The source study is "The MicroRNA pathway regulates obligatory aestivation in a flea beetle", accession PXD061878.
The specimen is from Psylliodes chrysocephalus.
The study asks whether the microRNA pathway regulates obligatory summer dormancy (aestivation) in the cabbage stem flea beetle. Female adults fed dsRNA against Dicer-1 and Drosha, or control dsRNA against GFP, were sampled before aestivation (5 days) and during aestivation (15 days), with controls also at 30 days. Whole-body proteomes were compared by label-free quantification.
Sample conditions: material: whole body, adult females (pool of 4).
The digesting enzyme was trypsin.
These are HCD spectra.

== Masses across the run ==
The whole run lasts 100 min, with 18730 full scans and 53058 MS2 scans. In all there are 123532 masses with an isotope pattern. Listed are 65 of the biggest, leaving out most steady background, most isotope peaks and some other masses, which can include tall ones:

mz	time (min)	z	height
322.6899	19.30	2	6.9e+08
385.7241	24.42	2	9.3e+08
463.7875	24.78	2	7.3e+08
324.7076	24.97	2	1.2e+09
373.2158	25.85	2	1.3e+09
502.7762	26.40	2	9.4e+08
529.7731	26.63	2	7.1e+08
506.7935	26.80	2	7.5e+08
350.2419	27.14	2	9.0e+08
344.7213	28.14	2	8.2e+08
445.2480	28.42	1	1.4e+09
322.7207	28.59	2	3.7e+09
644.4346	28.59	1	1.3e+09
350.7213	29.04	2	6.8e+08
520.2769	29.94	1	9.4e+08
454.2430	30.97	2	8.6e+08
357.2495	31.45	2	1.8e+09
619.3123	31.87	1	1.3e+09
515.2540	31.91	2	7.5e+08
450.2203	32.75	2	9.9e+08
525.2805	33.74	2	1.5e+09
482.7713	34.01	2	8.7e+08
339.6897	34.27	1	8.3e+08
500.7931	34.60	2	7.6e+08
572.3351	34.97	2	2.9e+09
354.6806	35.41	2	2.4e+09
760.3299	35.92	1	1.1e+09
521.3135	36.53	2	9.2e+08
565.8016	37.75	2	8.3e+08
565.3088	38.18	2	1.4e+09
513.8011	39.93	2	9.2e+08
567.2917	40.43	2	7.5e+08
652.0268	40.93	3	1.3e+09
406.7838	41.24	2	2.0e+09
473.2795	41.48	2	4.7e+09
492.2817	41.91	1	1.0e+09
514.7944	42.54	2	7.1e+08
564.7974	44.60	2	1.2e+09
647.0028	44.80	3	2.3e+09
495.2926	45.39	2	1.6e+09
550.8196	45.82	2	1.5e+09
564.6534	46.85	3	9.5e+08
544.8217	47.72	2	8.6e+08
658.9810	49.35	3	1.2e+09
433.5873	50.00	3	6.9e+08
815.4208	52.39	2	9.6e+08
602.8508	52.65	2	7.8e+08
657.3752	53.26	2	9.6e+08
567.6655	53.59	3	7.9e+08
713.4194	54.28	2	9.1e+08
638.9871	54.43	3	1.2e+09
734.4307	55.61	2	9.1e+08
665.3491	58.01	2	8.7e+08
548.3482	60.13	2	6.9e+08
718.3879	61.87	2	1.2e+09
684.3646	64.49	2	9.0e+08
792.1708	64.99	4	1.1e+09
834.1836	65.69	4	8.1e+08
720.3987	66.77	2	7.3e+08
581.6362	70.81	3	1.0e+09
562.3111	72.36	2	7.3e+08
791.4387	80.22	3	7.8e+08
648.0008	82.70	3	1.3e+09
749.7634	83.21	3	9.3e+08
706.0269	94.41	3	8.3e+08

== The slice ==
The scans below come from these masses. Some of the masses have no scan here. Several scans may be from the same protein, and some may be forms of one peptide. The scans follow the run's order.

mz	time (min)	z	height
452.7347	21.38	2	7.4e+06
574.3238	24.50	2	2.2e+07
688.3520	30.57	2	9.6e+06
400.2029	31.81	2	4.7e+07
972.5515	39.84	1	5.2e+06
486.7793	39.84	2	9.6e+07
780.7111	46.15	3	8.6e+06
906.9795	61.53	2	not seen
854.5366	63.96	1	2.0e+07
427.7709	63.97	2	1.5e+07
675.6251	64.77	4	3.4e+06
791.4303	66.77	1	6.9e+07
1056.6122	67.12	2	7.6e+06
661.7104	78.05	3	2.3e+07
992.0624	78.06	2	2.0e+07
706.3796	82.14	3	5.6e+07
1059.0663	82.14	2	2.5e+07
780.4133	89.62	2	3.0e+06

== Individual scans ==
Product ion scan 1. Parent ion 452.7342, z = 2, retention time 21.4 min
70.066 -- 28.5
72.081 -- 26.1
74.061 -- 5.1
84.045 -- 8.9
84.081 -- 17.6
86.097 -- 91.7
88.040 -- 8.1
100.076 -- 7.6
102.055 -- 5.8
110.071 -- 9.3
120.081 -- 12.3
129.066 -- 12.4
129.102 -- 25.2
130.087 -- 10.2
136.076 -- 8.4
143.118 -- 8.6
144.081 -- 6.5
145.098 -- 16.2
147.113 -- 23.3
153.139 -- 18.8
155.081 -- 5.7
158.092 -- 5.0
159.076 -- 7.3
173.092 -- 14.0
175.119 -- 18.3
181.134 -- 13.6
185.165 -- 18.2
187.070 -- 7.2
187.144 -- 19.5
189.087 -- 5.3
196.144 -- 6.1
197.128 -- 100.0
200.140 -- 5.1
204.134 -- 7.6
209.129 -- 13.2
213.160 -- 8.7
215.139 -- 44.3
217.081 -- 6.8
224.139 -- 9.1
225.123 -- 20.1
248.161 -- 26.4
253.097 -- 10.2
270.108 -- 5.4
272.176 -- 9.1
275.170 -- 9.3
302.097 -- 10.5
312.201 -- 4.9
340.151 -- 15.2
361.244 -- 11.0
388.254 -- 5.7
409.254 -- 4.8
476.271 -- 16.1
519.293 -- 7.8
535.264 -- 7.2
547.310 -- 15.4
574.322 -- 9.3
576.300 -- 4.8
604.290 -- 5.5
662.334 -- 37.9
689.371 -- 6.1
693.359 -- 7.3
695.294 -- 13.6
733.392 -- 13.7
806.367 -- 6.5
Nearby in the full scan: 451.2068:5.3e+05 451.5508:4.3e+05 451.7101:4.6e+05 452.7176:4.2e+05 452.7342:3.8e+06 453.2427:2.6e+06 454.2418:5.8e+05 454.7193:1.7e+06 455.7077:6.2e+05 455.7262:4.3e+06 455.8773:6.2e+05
What it could be:
* EIDADLTK (confidence 98%)
Annotation: y1 147.113; y2 248.161; y3 361.244; y4 476.271; y5 547.310; y6 662.334; y1-H2O 129.102; y1-NH3 130.087; b2-H2O 225.123; b3-H2O 340.151; a1 102.055; a2 215.139; int DAD 302.097; imm(T) 74.061; imm(E-H2O) 84.045; imm(K-NH3) 84.081; imm(L/I) 86.097; imm(D) 88.040
Apparently also in the isolation window: ATDVMLAGK (2+), giving b2 173.092; y2 204.134; y3 275.170; y4 388.254; y5 519.293; y7 733.392

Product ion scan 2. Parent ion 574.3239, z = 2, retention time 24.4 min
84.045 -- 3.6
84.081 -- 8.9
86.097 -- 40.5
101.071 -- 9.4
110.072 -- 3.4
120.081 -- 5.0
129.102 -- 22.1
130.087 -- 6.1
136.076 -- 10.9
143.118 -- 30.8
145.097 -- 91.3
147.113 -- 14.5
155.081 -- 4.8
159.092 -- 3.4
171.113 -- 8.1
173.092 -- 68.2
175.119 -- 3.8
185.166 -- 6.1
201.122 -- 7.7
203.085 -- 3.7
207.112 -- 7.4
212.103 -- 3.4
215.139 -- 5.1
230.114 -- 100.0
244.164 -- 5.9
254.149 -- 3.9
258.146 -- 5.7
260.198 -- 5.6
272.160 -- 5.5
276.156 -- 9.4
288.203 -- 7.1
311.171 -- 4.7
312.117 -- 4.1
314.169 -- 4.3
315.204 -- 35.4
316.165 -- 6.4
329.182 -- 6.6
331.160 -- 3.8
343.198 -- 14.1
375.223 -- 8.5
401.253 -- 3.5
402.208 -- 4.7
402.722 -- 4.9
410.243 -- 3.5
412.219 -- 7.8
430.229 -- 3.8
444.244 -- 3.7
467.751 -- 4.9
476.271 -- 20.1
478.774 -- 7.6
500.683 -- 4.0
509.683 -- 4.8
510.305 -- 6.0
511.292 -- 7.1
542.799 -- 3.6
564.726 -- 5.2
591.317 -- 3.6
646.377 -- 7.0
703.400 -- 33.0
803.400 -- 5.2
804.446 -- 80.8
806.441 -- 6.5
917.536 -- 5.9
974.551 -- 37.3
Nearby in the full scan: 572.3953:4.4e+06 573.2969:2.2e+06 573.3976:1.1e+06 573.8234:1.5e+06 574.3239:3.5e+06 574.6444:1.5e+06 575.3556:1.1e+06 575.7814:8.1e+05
What it could be:
* TAGITGAVTVEK with an M+1 precursor (confidence 99%)
Annotation: y1 147.113; y2 276.156; y3 375.223; y4 476.271; y6 646.377; y7 703.400; y8 804.446; y8 2+ 402.722; y9 917.536; y10 974.551; b2 173.092; b3 230.114; b4 343.198; b5 444.244; y1-H2O 129.102; y1-NH3 130.087; y2-H2O 258.146; y10-H2O 2+ 478.774; b2-H2O 155.081; b3-H2O 212.103; a2 145.097; a4 315.204; int GI-CO 143.118; int GI 171.113; int VT 201.122; int IT 215.139; int GIT-H2O 254.149; int GIT 272.160; int GITG 329.182; imm(E-H2O) 84.045; imm(K-NH3) 84.081; imm(L/I) 86.097

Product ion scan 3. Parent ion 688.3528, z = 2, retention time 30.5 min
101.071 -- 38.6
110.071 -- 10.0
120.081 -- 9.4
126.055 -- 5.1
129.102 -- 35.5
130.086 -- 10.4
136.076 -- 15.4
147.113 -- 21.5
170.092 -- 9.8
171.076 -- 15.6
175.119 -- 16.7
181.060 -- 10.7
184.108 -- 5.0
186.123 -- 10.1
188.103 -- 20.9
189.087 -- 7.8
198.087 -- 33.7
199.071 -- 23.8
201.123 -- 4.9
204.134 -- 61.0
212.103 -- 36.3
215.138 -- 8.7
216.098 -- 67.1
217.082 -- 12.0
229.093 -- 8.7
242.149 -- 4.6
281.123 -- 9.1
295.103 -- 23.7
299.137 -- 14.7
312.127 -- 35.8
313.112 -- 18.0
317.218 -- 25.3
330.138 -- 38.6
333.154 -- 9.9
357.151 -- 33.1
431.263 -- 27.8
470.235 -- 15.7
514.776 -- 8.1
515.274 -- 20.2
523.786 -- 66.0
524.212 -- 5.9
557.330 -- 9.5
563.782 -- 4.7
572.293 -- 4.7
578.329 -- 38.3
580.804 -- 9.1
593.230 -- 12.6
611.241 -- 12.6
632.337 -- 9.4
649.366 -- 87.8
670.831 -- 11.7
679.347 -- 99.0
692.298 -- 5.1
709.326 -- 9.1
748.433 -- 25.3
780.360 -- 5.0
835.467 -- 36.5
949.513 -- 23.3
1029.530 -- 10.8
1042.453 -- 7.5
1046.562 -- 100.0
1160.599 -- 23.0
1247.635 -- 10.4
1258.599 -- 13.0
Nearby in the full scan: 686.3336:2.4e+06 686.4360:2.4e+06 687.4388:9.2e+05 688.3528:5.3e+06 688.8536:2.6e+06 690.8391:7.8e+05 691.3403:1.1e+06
What it could be:
* QSNPNSVAFNLGK (confidence 99%)
Annotation: y1 147.113; y2 204.134; y3 317.218; y4 431.263; y5 578.329; y6 649.366; y7 748.433; y8 835.467; y9 949.513; y10 1046.562; y10 2+ 523.786; y11 1160.599; y11 2+ 580.804; y12 1247.635; b2 216.098; b3 330.138; y1-H2O 129.102; y1-NH3 130.086; y2-H2O 186.123; y6-NH3 632.337; y10-NH3 1029.530; y10-H2O 2+ 514.776; y10-NH3 2+ 515.274; y11-NH3 2+ 572.293; b2-H2O 198.087; b2-NH3 199.071; b3-H2O 312.127; b3-NH3 313.112; b5-NH3 524.212; b6-NH3 611.241; b7-H2O 709.326; b8-H2O 780.360; b10-NH3 1042.453; a1 101.071; a2 188.103; precursor-H2O 2+ 679.347; int NP-CO 184.108; int NP 212.103; int SNP-H2O 281.123; int SNP 299.137; int AFN 333.154; imm(F) 120.081

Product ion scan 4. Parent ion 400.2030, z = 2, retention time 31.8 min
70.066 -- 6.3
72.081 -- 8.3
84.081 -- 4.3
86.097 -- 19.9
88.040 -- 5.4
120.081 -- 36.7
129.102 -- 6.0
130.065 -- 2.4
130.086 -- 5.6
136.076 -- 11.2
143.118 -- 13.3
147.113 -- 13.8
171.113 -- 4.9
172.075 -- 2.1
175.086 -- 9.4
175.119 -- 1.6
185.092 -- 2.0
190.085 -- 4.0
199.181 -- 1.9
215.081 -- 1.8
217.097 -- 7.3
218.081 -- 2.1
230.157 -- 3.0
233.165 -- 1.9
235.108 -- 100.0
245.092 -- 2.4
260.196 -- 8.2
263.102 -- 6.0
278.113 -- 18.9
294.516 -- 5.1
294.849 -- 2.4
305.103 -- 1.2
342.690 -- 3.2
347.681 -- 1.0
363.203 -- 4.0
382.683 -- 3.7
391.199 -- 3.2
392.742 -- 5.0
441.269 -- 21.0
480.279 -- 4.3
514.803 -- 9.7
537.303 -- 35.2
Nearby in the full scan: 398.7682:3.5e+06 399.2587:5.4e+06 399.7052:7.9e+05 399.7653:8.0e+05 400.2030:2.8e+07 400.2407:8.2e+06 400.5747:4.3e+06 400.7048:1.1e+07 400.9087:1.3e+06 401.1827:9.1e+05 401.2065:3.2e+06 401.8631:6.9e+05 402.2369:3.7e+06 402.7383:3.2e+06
What it could be:
* DFGGYIK (confidence 80%)
Annotation: y1 147.113; y2 260.196; y4 480.279; y5 537.303; y6 2+ 342.690; b2 263.102; y1-H2O 129.102; y1-NH3 130.086; b2-H2O 245.092; a1 88.040; a2 235.108; precursor-H2O 2+ 391.199; int GGY 278.113; imm(K-NH3) 84.081; imm(L/I) 86.097; imm(F) 120.081; imm(Y) 136.076

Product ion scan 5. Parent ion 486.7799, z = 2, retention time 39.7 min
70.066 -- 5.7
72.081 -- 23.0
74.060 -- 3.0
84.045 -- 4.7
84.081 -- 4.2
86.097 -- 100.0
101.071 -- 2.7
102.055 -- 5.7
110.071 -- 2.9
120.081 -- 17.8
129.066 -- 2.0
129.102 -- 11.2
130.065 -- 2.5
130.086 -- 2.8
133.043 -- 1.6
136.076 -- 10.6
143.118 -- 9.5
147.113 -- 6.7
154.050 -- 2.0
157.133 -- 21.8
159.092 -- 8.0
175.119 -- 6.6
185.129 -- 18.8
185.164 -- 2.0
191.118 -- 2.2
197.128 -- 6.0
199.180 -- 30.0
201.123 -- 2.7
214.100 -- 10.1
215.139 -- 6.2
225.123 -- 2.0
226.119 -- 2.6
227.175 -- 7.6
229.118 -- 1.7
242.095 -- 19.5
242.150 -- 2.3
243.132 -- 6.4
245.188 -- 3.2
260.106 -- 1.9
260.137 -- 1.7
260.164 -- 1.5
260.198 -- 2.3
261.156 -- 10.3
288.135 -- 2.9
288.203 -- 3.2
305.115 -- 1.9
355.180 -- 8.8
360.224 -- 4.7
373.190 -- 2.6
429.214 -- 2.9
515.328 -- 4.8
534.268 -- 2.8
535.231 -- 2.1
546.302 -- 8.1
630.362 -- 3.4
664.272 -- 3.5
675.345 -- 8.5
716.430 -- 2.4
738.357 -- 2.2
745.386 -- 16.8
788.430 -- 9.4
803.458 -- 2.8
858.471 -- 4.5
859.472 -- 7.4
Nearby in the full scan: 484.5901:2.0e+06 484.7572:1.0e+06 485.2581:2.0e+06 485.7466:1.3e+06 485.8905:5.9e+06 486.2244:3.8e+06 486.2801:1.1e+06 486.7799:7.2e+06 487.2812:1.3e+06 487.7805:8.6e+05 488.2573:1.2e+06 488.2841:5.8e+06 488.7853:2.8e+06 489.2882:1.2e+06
What it could be:
* LAIEWVNK (confidence 99%)
Annotation: y1 147.113; y2 261.156; y3 360.224; y4 546.302; y5 675.345; y6 788.430; y7 859.472; b2 185.129; y1-H2O 129.102; y1-NH3 130.086; a2 157.133; int IE-CO 215.139; int IE-H2O 225.123; int IE 243.132; int IEW 429.214; imm(V) 72.081; imm(E-H2O) 84.045; imm(K-NH3) 84.081; imm(L/I) 86.097; imm(E) 102.055; imm(W) 159.092

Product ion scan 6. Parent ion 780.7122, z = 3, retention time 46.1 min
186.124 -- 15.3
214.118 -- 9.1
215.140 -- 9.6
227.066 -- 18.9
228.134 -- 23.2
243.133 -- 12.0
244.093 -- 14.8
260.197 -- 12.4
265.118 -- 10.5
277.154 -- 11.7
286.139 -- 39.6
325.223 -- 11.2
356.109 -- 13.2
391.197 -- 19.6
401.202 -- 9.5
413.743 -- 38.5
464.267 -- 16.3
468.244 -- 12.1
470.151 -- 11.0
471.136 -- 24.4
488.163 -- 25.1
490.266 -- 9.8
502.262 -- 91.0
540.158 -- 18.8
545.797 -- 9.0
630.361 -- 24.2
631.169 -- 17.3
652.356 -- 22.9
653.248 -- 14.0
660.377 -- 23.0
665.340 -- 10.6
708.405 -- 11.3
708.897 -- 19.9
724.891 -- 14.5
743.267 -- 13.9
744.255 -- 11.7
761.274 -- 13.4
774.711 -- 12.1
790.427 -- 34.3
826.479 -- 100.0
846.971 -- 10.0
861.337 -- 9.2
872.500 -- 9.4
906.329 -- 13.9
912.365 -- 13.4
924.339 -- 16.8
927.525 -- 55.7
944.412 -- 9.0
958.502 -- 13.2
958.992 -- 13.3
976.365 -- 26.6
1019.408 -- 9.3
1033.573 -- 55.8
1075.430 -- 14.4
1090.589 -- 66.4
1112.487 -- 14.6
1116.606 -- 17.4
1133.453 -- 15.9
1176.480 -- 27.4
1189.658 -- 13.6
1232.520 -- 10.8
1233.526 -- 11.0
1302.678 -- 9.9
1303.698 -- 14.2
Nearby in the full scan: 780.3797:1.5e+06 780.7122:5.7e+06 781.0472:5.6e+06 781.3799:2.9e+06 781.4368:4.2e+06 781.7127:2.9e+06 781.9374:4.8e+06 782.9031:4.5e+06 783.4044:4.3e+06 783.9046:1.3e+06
What it could be:
* QDEDC[+57.0215]LYLNVYTPVKPGSNK (confidence 99%)
Annotation: y5 502.262; y6 630.361; y8 826.479; y8 2+ 413.743; y9 927.525; y9 2+ 464.267; y10 1090.589; y10 2+ 545.797; y11 1189.658; y12 1303.698; y12 2+ 652.356; y13 2+ 708.897; y14 2+ 790.427; y15 2+ 846.971; b2 244.093; b4 488.163; b6 761.274; b7 924.339; b2-NH3 227.066; b3-NH3 356.109; b4-H2O 470.151; b4-NH3 471.136; b5-NH3 631.169; b6-H2O 743.267; b6-NH3 744.255; b7-H2O 906.329; b8-H2O 1019.408; b9-H2O 1133.453; b10-H2O 1232.520; precursor-H2O 3+ 774.711; int NV-CO 186.124; int NV 214.118; int LN 228.134; int YT 265.118; int LY 277.154; int PVK 325.223; int YLN 391.197; int YLNV 490.266; b10-H2O iso1 1233.526
Apparently also in the isolation window: VGEVTVDMM[+15.9949]YGGMR (2+), giving b3 286.139; y7 861.337; y8 976.365; y9 1075.430; y10 1176.480

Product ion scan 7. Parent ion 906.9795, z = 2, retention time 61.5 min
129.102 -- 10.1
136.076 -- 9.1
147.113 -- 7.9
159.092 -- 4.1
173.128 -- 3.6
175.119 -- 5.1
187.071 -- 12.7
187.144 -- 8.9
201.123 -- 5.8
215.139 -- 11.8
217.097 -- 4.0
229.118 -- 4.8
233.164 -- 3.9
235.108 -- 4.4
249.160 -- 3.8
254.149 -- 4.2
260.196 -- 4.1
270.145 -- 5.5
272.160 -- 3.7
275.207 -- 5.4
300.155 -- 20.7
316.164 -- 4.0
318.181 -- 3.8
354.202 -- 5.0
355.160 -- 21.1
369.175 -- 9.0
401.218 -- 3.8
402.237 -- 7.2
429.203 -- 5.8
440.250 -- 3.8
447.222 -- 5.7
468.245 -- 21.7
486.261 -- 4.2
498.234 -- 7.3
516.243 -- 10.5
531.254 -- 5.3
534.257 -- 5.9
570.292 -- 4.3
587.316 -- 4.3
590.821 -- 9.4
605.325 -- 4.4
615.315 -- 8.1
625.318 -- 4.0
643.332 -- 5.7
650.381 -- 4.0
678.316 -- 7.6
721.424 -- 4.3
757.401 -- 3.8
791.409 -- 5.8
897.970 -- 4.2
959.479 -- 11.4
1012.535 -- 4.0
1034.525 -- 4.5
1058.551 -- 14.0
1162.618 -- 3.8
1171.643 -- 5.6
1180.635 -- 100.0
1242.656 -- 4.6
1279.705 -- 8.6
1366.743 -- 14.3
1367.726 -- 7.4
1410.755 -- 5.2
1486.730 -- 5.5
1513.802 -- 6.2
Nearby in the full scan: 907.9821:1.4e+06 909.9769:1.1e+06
What it could be:
* EGLFSVPAYQAFIDKK (confidence 99%)
Annotation: y1 147.113; y2 275.207; y5 650.381; y6 721.424; y10 1180.635; y10 2+ 590.821; y11 1279.705; y12 1366.743; y13 1513.802; y13 2+ 757.401; b2 187.071; b3 300.155; b4 447.222; b5 534.257; y1-H2O 129.102; y10-H2O 1162.618; b5-H2O 516.243; b6-H2O 615.315; a3 272.160; precursor-H2O 2+ 897.970; int ID-CO 201.123; int FS-H2O 217.097; int ID 229.118; int FS 235.108; int GLF 318.181; int PAYQA 531.254; imm(Y) 136.076
Apparently also in the isolation window: TLIDEAIVNNDNELIK (2+), giving b2 215.139; y2 260.196; b6 643.332; y8 959.479; y9 1058.551; y13 1486.730

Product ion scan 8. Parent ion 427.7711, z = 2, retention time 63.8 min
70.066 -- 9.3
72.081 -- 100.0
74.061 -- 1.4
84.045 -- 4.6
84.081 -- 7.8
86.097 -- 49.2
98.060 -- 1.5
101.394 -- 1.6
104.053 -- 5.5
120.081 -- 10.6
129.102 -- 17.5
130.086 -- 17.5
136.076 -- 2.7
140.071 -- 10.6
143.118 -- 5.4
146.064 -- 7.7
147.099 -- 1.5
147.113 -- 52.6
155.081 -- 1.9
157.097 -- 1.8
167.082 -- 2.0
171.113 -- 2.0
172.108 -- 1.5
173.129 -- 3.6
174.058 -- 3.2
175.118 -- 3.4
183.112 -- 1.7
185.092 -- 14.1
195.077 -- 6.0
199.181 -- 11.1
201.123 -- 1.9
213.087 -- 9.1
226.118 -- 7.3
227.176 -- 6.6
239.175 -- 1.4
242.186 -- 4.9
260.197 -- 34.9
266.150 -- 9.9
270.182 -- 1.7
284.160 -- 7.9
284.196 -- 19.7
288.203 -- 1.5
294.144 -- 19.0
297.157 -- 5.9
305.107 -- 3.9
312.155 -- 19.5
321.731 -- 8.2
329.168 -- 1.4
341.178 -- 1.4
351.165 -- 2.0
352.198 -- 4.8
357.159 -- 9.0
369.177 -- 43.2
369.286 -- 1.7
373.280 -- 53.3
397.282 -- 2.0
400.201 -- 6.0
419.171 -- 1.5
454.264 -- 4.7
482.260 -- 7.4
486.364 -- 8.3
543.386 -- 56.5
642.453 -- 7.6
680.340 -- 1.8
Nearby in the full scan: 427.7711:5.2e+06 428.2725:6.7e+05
What it could be:
* [-17.0265]-QTVGLLLK (confidence 99%)
Annotation: y1 147.113; y2 260.197; y3 373.280; y4 486.364; y5 543.386; y6 642.453; y6 2+ 321.731; b2 213.087; b3 312.155; b4 369.177; b5 482.260; y1-H2O 129.102; y1-NH3 130.086; y2-H2O 242.186; b2-H2O 195.077; b3-H2O 294.144; b4-H2O 351.165; a1 84.045; a2 185.092; a3 284.160; a5 454.264; int GL-CO 143.118; int VG 157.097; int GL 171.113; int TV-CO 173.129; int TV-H2O 183.112; int LL-CO 199.181; int TV 201.123; int LL 227.176; int VGL 270.182; int GLL 284.196; int GLLL 397.282; imm(V) 72.081; imm(T) 74.061; imm(K-NH3) 84.081; imm(L/I) 86.097

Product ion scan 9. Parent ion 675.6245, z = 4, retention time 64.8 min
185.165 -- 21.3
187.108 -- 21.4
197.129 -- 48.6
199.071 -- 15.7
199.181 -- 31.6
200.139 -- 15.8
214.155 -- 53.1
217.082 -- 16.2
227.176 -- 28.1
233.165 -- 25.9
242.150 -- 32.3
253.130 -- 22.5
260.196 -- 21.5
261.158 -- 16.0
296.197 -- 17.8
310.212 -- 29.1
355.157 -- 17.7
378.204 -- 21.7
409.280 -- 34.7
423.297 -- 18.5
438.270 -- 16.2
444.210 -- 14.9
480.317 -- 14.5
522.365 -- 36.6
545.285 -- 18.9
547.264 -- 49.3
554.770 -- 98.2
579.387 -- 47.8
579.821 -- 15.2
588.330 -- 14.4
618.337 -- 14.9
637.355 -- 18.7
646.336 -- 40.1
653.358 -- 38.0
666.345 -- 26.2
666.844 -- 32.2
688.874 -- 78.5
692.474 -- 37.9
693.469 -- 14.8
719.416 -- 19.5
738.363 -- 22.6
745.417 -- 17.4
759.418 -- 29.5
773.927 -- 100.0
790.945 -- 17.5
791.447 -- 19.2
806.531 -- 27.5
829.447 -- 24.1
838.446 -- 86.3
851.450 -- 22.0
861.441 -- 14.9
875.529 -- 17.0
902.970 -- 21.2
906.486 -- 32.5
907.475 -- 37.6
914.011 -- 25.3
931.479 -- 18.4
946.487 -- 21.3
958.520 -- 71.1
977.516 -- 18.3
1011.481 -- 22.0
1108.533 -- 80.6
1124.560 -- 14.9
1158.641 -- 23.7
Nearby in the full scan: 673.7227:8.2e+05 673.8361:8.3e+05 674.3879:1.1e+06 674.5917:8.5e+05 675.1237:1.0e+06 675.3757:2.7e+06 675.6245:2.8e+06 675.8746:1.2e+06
What it could be:
* VPVLIGINSEEGLAFSLPKDDDKLK with an M+2 precursor (confidence 98%)
Annotation: y2 260.196; y8 958.520; y10 1158.641; y10 2+ 579.821; y11 2+ 653.358; y12 2+ 688.874; y13 2+ 745.417; y14 2+ 773.927; y15 2+ 838.446; y16 2+ 902.970; y17 2+ 946.487; b2 197.129; b3 296.197; b4 409.280; b5 522.365; b6 579.387; b7 692.474; y15-H2O 2+ 829.447; b9-H2O 875.529; int GLA 242.150; int PVL 310.212; int PVLI 423.297; int INSE 444.210; int PVLIG 480.317

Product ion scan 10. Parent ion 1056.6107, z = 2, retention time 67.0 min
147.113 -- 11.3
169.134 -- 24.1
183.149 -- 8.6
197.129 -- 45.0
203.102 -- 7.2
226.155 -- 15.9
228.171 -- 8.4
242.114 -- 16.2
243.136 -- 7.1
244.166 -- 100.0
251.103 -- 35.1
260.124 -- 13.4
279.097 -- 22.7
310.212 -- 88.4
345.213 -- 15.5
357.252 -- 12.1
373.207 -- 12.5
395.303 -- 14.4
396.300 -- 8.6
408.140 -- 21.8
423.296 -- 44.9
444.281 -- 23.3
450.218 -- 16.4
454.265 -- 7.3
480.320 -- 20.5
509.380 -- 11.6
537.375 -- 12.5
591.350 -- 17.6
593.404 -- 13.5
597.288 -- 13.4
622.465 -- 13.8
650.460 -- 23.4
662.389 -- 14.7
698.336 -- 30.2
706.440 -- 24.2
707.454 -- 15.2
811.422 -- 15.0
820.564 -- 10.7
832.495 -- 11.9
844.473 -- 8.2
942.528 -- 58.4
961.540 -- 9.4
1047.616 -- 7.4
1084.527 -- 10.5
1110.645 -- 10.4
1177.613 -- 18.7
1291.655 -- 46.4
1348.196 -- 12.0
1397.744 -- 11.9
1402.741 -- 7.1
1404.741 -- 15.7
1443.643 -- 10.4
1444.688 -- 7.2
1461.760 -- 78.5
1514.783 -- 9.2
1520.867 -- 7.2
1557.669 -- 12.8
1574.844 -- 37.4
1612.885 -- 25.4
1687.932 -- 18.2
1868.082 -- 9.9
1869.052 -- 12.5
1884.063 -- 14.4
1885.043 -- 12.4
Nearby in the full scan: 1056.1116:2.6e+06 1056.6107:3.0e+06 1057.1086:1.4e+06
What it could be:
* KVPVLIGINSEEGLAFSLPK with an M+1 precursor (confidence 99%)
Annotation: y1 147.113; y2 244.166; y3 357.252; y4 444.281; y5 591.350; y6 662.389; y8 832.495; y9 961.540; y11 1177.613; y12 1291.655; y13 1404.741; y14 1461.760; y15 1574.844; y16 1687.932; y16 2+ 844.473; y18 1884.063; y18 2+ 942.528; b2 228.171; b5 537.375; b6 650.460; b8 820.564; b15 1520.867; y2-H2O 226.155; a5 509.380; a6 622.465; int VP-CO 169.134; int VP 197.129; int PVL 310.212; int PVLI 423.296; int PVLIG 480.320; int PVLIGI 593.404

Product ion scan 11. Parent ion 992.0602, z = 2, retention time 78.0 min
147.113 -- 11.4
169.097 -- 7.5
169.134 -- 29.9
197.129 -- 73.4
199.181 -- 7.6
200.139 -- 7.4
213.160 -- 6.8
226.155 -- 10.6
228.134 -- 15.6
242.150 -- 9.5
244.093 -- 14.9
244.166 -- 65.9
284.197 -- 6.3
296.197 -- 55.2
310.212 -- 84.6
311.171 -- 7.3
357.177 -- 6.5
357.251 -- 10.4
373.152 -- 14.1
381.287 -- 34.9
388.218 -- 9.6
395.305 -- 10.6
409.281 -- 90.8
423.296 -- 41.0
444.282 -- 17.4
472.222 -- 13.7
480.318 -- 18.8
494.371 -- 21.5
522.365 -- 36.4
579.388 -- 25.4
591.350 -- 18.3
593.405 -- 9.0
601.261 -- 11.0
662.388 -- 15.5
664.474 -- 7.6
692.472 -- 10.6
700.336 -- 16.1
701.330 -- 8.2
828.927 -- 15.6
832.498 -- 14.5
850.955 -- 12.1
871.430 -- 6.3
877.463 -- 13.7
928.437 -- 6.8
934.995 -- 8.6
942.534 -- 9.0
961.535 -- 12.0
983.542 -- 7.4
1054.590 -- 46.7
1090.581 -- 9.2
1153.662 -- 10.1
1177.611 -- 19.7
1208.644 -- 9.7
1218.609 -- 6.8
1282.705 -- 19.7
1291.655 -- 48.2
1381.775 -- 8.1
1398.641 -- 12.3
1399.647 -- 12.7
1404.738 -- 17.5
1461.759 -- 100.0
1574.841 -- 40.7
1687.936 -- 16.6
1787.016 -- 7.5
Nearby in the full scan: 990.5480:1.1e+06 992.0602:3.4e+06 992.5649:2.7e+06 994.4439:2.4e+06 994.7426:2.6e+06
What it could be:
* VPVLIGINSEEGLAFSLPK (confidence 99%)
Annotation: y1 147.113; y2 244.166; y3 357.251; y4 444.282; y5 591.350; y6 662.388; y8 832.498; y9 961.535; y10 1090.581; y11 1177.611; y12 1291.655; y13 1404.738; y14 1461.759; y15 1574.841; y16 1687.936; y18 2+ 942.534; b2 197.129; b3 296.197; b4 409.281; b5 522.365; b6 579.388; b7 692.472; b12 1208.644; y2-H2O 226.155; a2 169.134; a4 381.287; a5 494.371; a7 664.474; precursor-NH3 2+ 983.542; int IN-CO 200.139; int VL 213.160; int IN 228.134; int GLA 242.150; int LIG 284.197; int PVL 310.212; int PVLI 423.296; int PVLIG 480.318; int PVLIGI 593.405

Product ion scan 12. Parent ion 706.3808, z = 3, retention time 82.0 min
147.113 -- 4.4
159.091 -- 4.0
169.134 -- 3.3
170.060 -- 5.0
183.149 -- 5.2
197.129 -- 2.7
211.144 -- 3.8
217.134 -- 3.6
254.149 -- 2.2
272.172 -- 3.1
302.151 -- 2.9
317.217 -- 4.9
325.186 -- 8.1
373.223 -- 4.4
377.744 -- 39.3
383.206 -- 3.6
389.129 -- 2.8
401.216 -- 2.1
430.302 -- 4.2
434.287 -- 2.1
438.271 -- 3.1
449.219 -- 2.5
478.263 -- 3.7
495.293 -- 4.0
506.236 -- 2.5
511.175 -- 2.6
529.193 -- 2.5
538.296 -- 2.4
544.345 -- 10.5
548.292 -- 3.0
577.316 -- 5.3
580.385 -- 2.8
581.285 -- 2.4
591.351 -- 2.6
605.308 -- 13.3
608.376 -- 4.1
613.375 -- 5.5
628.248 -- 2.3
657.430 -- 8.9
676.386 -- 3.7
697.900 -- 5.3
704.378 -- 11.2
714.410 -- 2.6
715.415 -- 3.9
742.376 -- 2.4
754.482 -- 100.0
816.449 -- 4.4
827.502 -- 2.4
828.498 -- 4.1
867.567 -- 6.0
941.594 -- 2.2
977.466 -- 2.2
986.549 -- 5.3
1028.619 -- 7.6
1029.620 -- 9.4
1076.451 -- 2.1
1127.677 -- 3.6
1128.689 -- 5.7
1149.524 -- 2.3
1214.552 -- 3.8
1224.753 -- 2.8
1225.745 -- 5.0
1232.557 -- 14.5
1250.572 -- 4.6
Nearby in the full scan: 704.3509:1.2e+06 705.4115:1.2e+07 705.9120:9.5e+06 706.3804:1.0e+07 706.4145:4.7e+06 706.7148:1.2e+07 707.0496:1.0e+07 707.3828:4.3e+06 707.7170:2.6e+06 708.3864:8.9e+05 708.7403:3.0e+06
What it could be:
* VGPFGFVGTDDGTIPLNLGLK (confidence 99%)
Annotation: y1 147.113; y3 317.217; y4 430.302; y5 544.345; y6 657.430; y7 754.482; y7 2+ 377.744; y8 867.567; y8 2+ 434.287; b3 254.149; b4 401.216; b6 605.308; b7 704.378; b10 977.466; b12 1149.524; b13 1250.572; b4-H2O 383.206; b13-H2O 1232.557; a4 373.223; a6 577.316; a7 676.386; int IP-CO 183.149; int IP 211.144; int GPF 302.151; int PLN 325.186; int GTDD 389.129; int IPLN 438.271; int PFGF 449.219; int PLNLG 495.293; int PLNLGL 608.376

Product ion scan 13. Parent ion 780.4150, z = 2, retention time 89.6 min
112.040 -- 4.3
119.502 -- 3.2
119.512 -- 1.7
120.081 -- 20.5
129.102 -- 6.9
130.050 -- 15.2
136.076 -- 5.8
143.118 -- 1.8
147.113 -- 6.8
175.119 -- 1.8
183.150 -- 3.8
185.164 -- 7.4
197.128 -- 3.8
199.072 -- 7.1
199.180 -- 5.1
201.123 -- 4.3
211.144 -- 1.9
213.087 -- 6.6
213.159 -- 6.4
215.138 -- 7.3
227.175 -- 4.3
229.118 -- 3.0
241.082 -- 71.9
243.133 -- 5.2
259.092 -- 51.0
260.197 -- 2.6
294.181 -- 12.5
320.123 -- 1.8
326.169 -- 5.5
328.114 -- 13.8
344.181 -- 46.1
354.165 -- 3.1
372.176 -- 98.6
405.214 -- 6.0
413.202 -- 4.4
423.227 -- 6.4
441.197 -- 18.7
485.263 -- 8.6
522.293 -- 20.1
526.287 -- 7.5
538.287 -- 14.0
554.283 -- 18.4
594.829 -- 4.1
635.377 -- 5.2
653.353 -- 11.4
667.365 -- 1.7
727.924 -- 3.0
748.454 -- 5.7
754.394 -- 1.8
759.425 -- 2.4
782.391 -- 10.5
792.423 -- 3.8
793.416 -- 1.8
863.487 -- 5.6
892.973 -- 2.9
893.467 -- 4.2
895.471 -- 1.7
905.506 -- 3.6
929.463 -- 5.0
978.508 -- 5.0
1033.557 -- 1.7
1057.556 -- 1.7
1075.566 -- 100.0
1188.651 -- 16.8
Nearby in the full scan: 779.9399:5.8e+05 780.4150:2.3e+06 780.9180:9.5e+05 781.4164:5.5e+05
What it could be:
* [+42.0106]-SEILPDDLIVEFK (confidence 99%)
Annotation: y1 147.113; y2 294.181; y3 423.227; y4 522.293; y5 635.377; y6 748.454; y7 863.487; y8 978.508; y9 1075.566; y9 2+ 538.287; y10 1188.651; y10 2+ 594.829; b1 130.050; b2 259.092; b3 372.176; b4 485.263; y1-H2O 129.102; y3-H2O 405.214; y9-H2O 1057.556; b2-H2O 241.082; b3-H2O 354.165; a3 344.181; int LP-CO 183.150; int IV-CO 185.164; int IL-CO 199.180; int DL-CO 201.123; int LP 211.144; int PD 213.087; int IV 213.159; int EI-CO 215.138; int IL 227.175; int DL 229.118; int EI 243.133; int LPD 326.169; int PDD 328.114; int LPDD 441.197; int PDDLI 554.283; int PDDLIV 653.353; imm(F) 120.081

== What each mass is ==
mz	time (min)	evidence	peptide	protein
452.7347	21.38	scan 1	EIDADLTK	Carboxylic ester hydrolase (A0A9P0GKW7)
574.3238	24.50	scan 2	TAGITGAVTVEK with an M+1 precursor	Carboxylic ester hydrolase (A0A9P0GKW7)
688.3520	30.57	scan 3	QSNPNSVAFNLGK	Carboxylic ester hydrolase (A0A9P0GKW7)
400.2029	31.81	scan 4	DFGGYIK (uncertain)	Carboxylic ester hydrolase (A0A9P0GKW7), if the peptide is right
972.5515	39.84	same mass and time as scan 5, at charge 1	LAIEWVNK	Carboxylic ester hydrolase (A0A9P0GKW7)
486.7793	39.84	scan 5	LAIEWVNK	Carboxylic ester hydrolase (A0A9P0GKW7)
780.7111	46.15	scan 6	QDEDC[+57.0215]LYLNVYTPVKPGSNK	Carboxylic ester hydrolase (A0A9P0GKW7)
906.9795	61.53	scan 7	EGLFSVPAYQAFIDKK	Carboxylic ester hydrolase (A0A9P0GKW7)
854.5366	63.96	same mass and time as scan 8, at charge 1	[-17.0265]-QTVGLLLK	Carboxylic ester hydrolase (A0A9P0GKW7)
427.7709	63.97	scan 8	[-17.0265]-QTVGLLLK	Carboxylic ester hydrolase (A0A9P0GKW7)
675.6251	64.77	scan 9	VPVLIGINSEEGLAFSLPKDDDKLK with an M+2 precursor	Carboxylic ester hydrolase (A0A9P0GKW7)
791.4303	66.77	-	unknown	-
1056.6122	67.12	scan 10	KVPVLIGINSEEGLAFSLPK with an M+1 precursor	Carboxylic ester hydrolase (A0A9P0GKW7)
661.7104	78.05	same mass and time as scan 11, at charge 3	VPVLIGINSEEGLAFSLPK	Carboxylic ester hydrolase (A0A9P0GKW7)
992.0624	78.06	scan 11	VPVLIGINSEEGLAFSLPK	Carboxylic ester hydrolase (A0A9P0GKW7)
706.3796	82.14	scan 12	VGPFGFVGTDDGTIPLNLGLK	Carboxylic ester hydrolase (A0A9P0GKW7)
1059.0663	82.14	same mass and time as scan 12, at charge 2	VGPFGFVGTDDGTIPLNLGLK	Carboxylic ester hydrolase (A0A9P0GKW7)
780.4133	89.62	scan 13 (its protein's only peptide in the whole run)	[+42.0106]-SEILPDDLIVEFK	EF-hand domain-containing protein (A0A9P0CDF7) (rests on one peptide)

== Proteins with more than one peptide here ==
- Scans 1, 2, 3, 5, 6, 7, 8, 9, 10, 11 and 12: 11 peptides of Carboxylic ester hydrolase (PSYICH_LOCUS13449, A0A9P0GKW7). These scans cover residues 101-120, 163-183, 187-194, 249-261, 289-316, 319-352 and 366-373 of its 546 residues. Scan 4 may belong here too.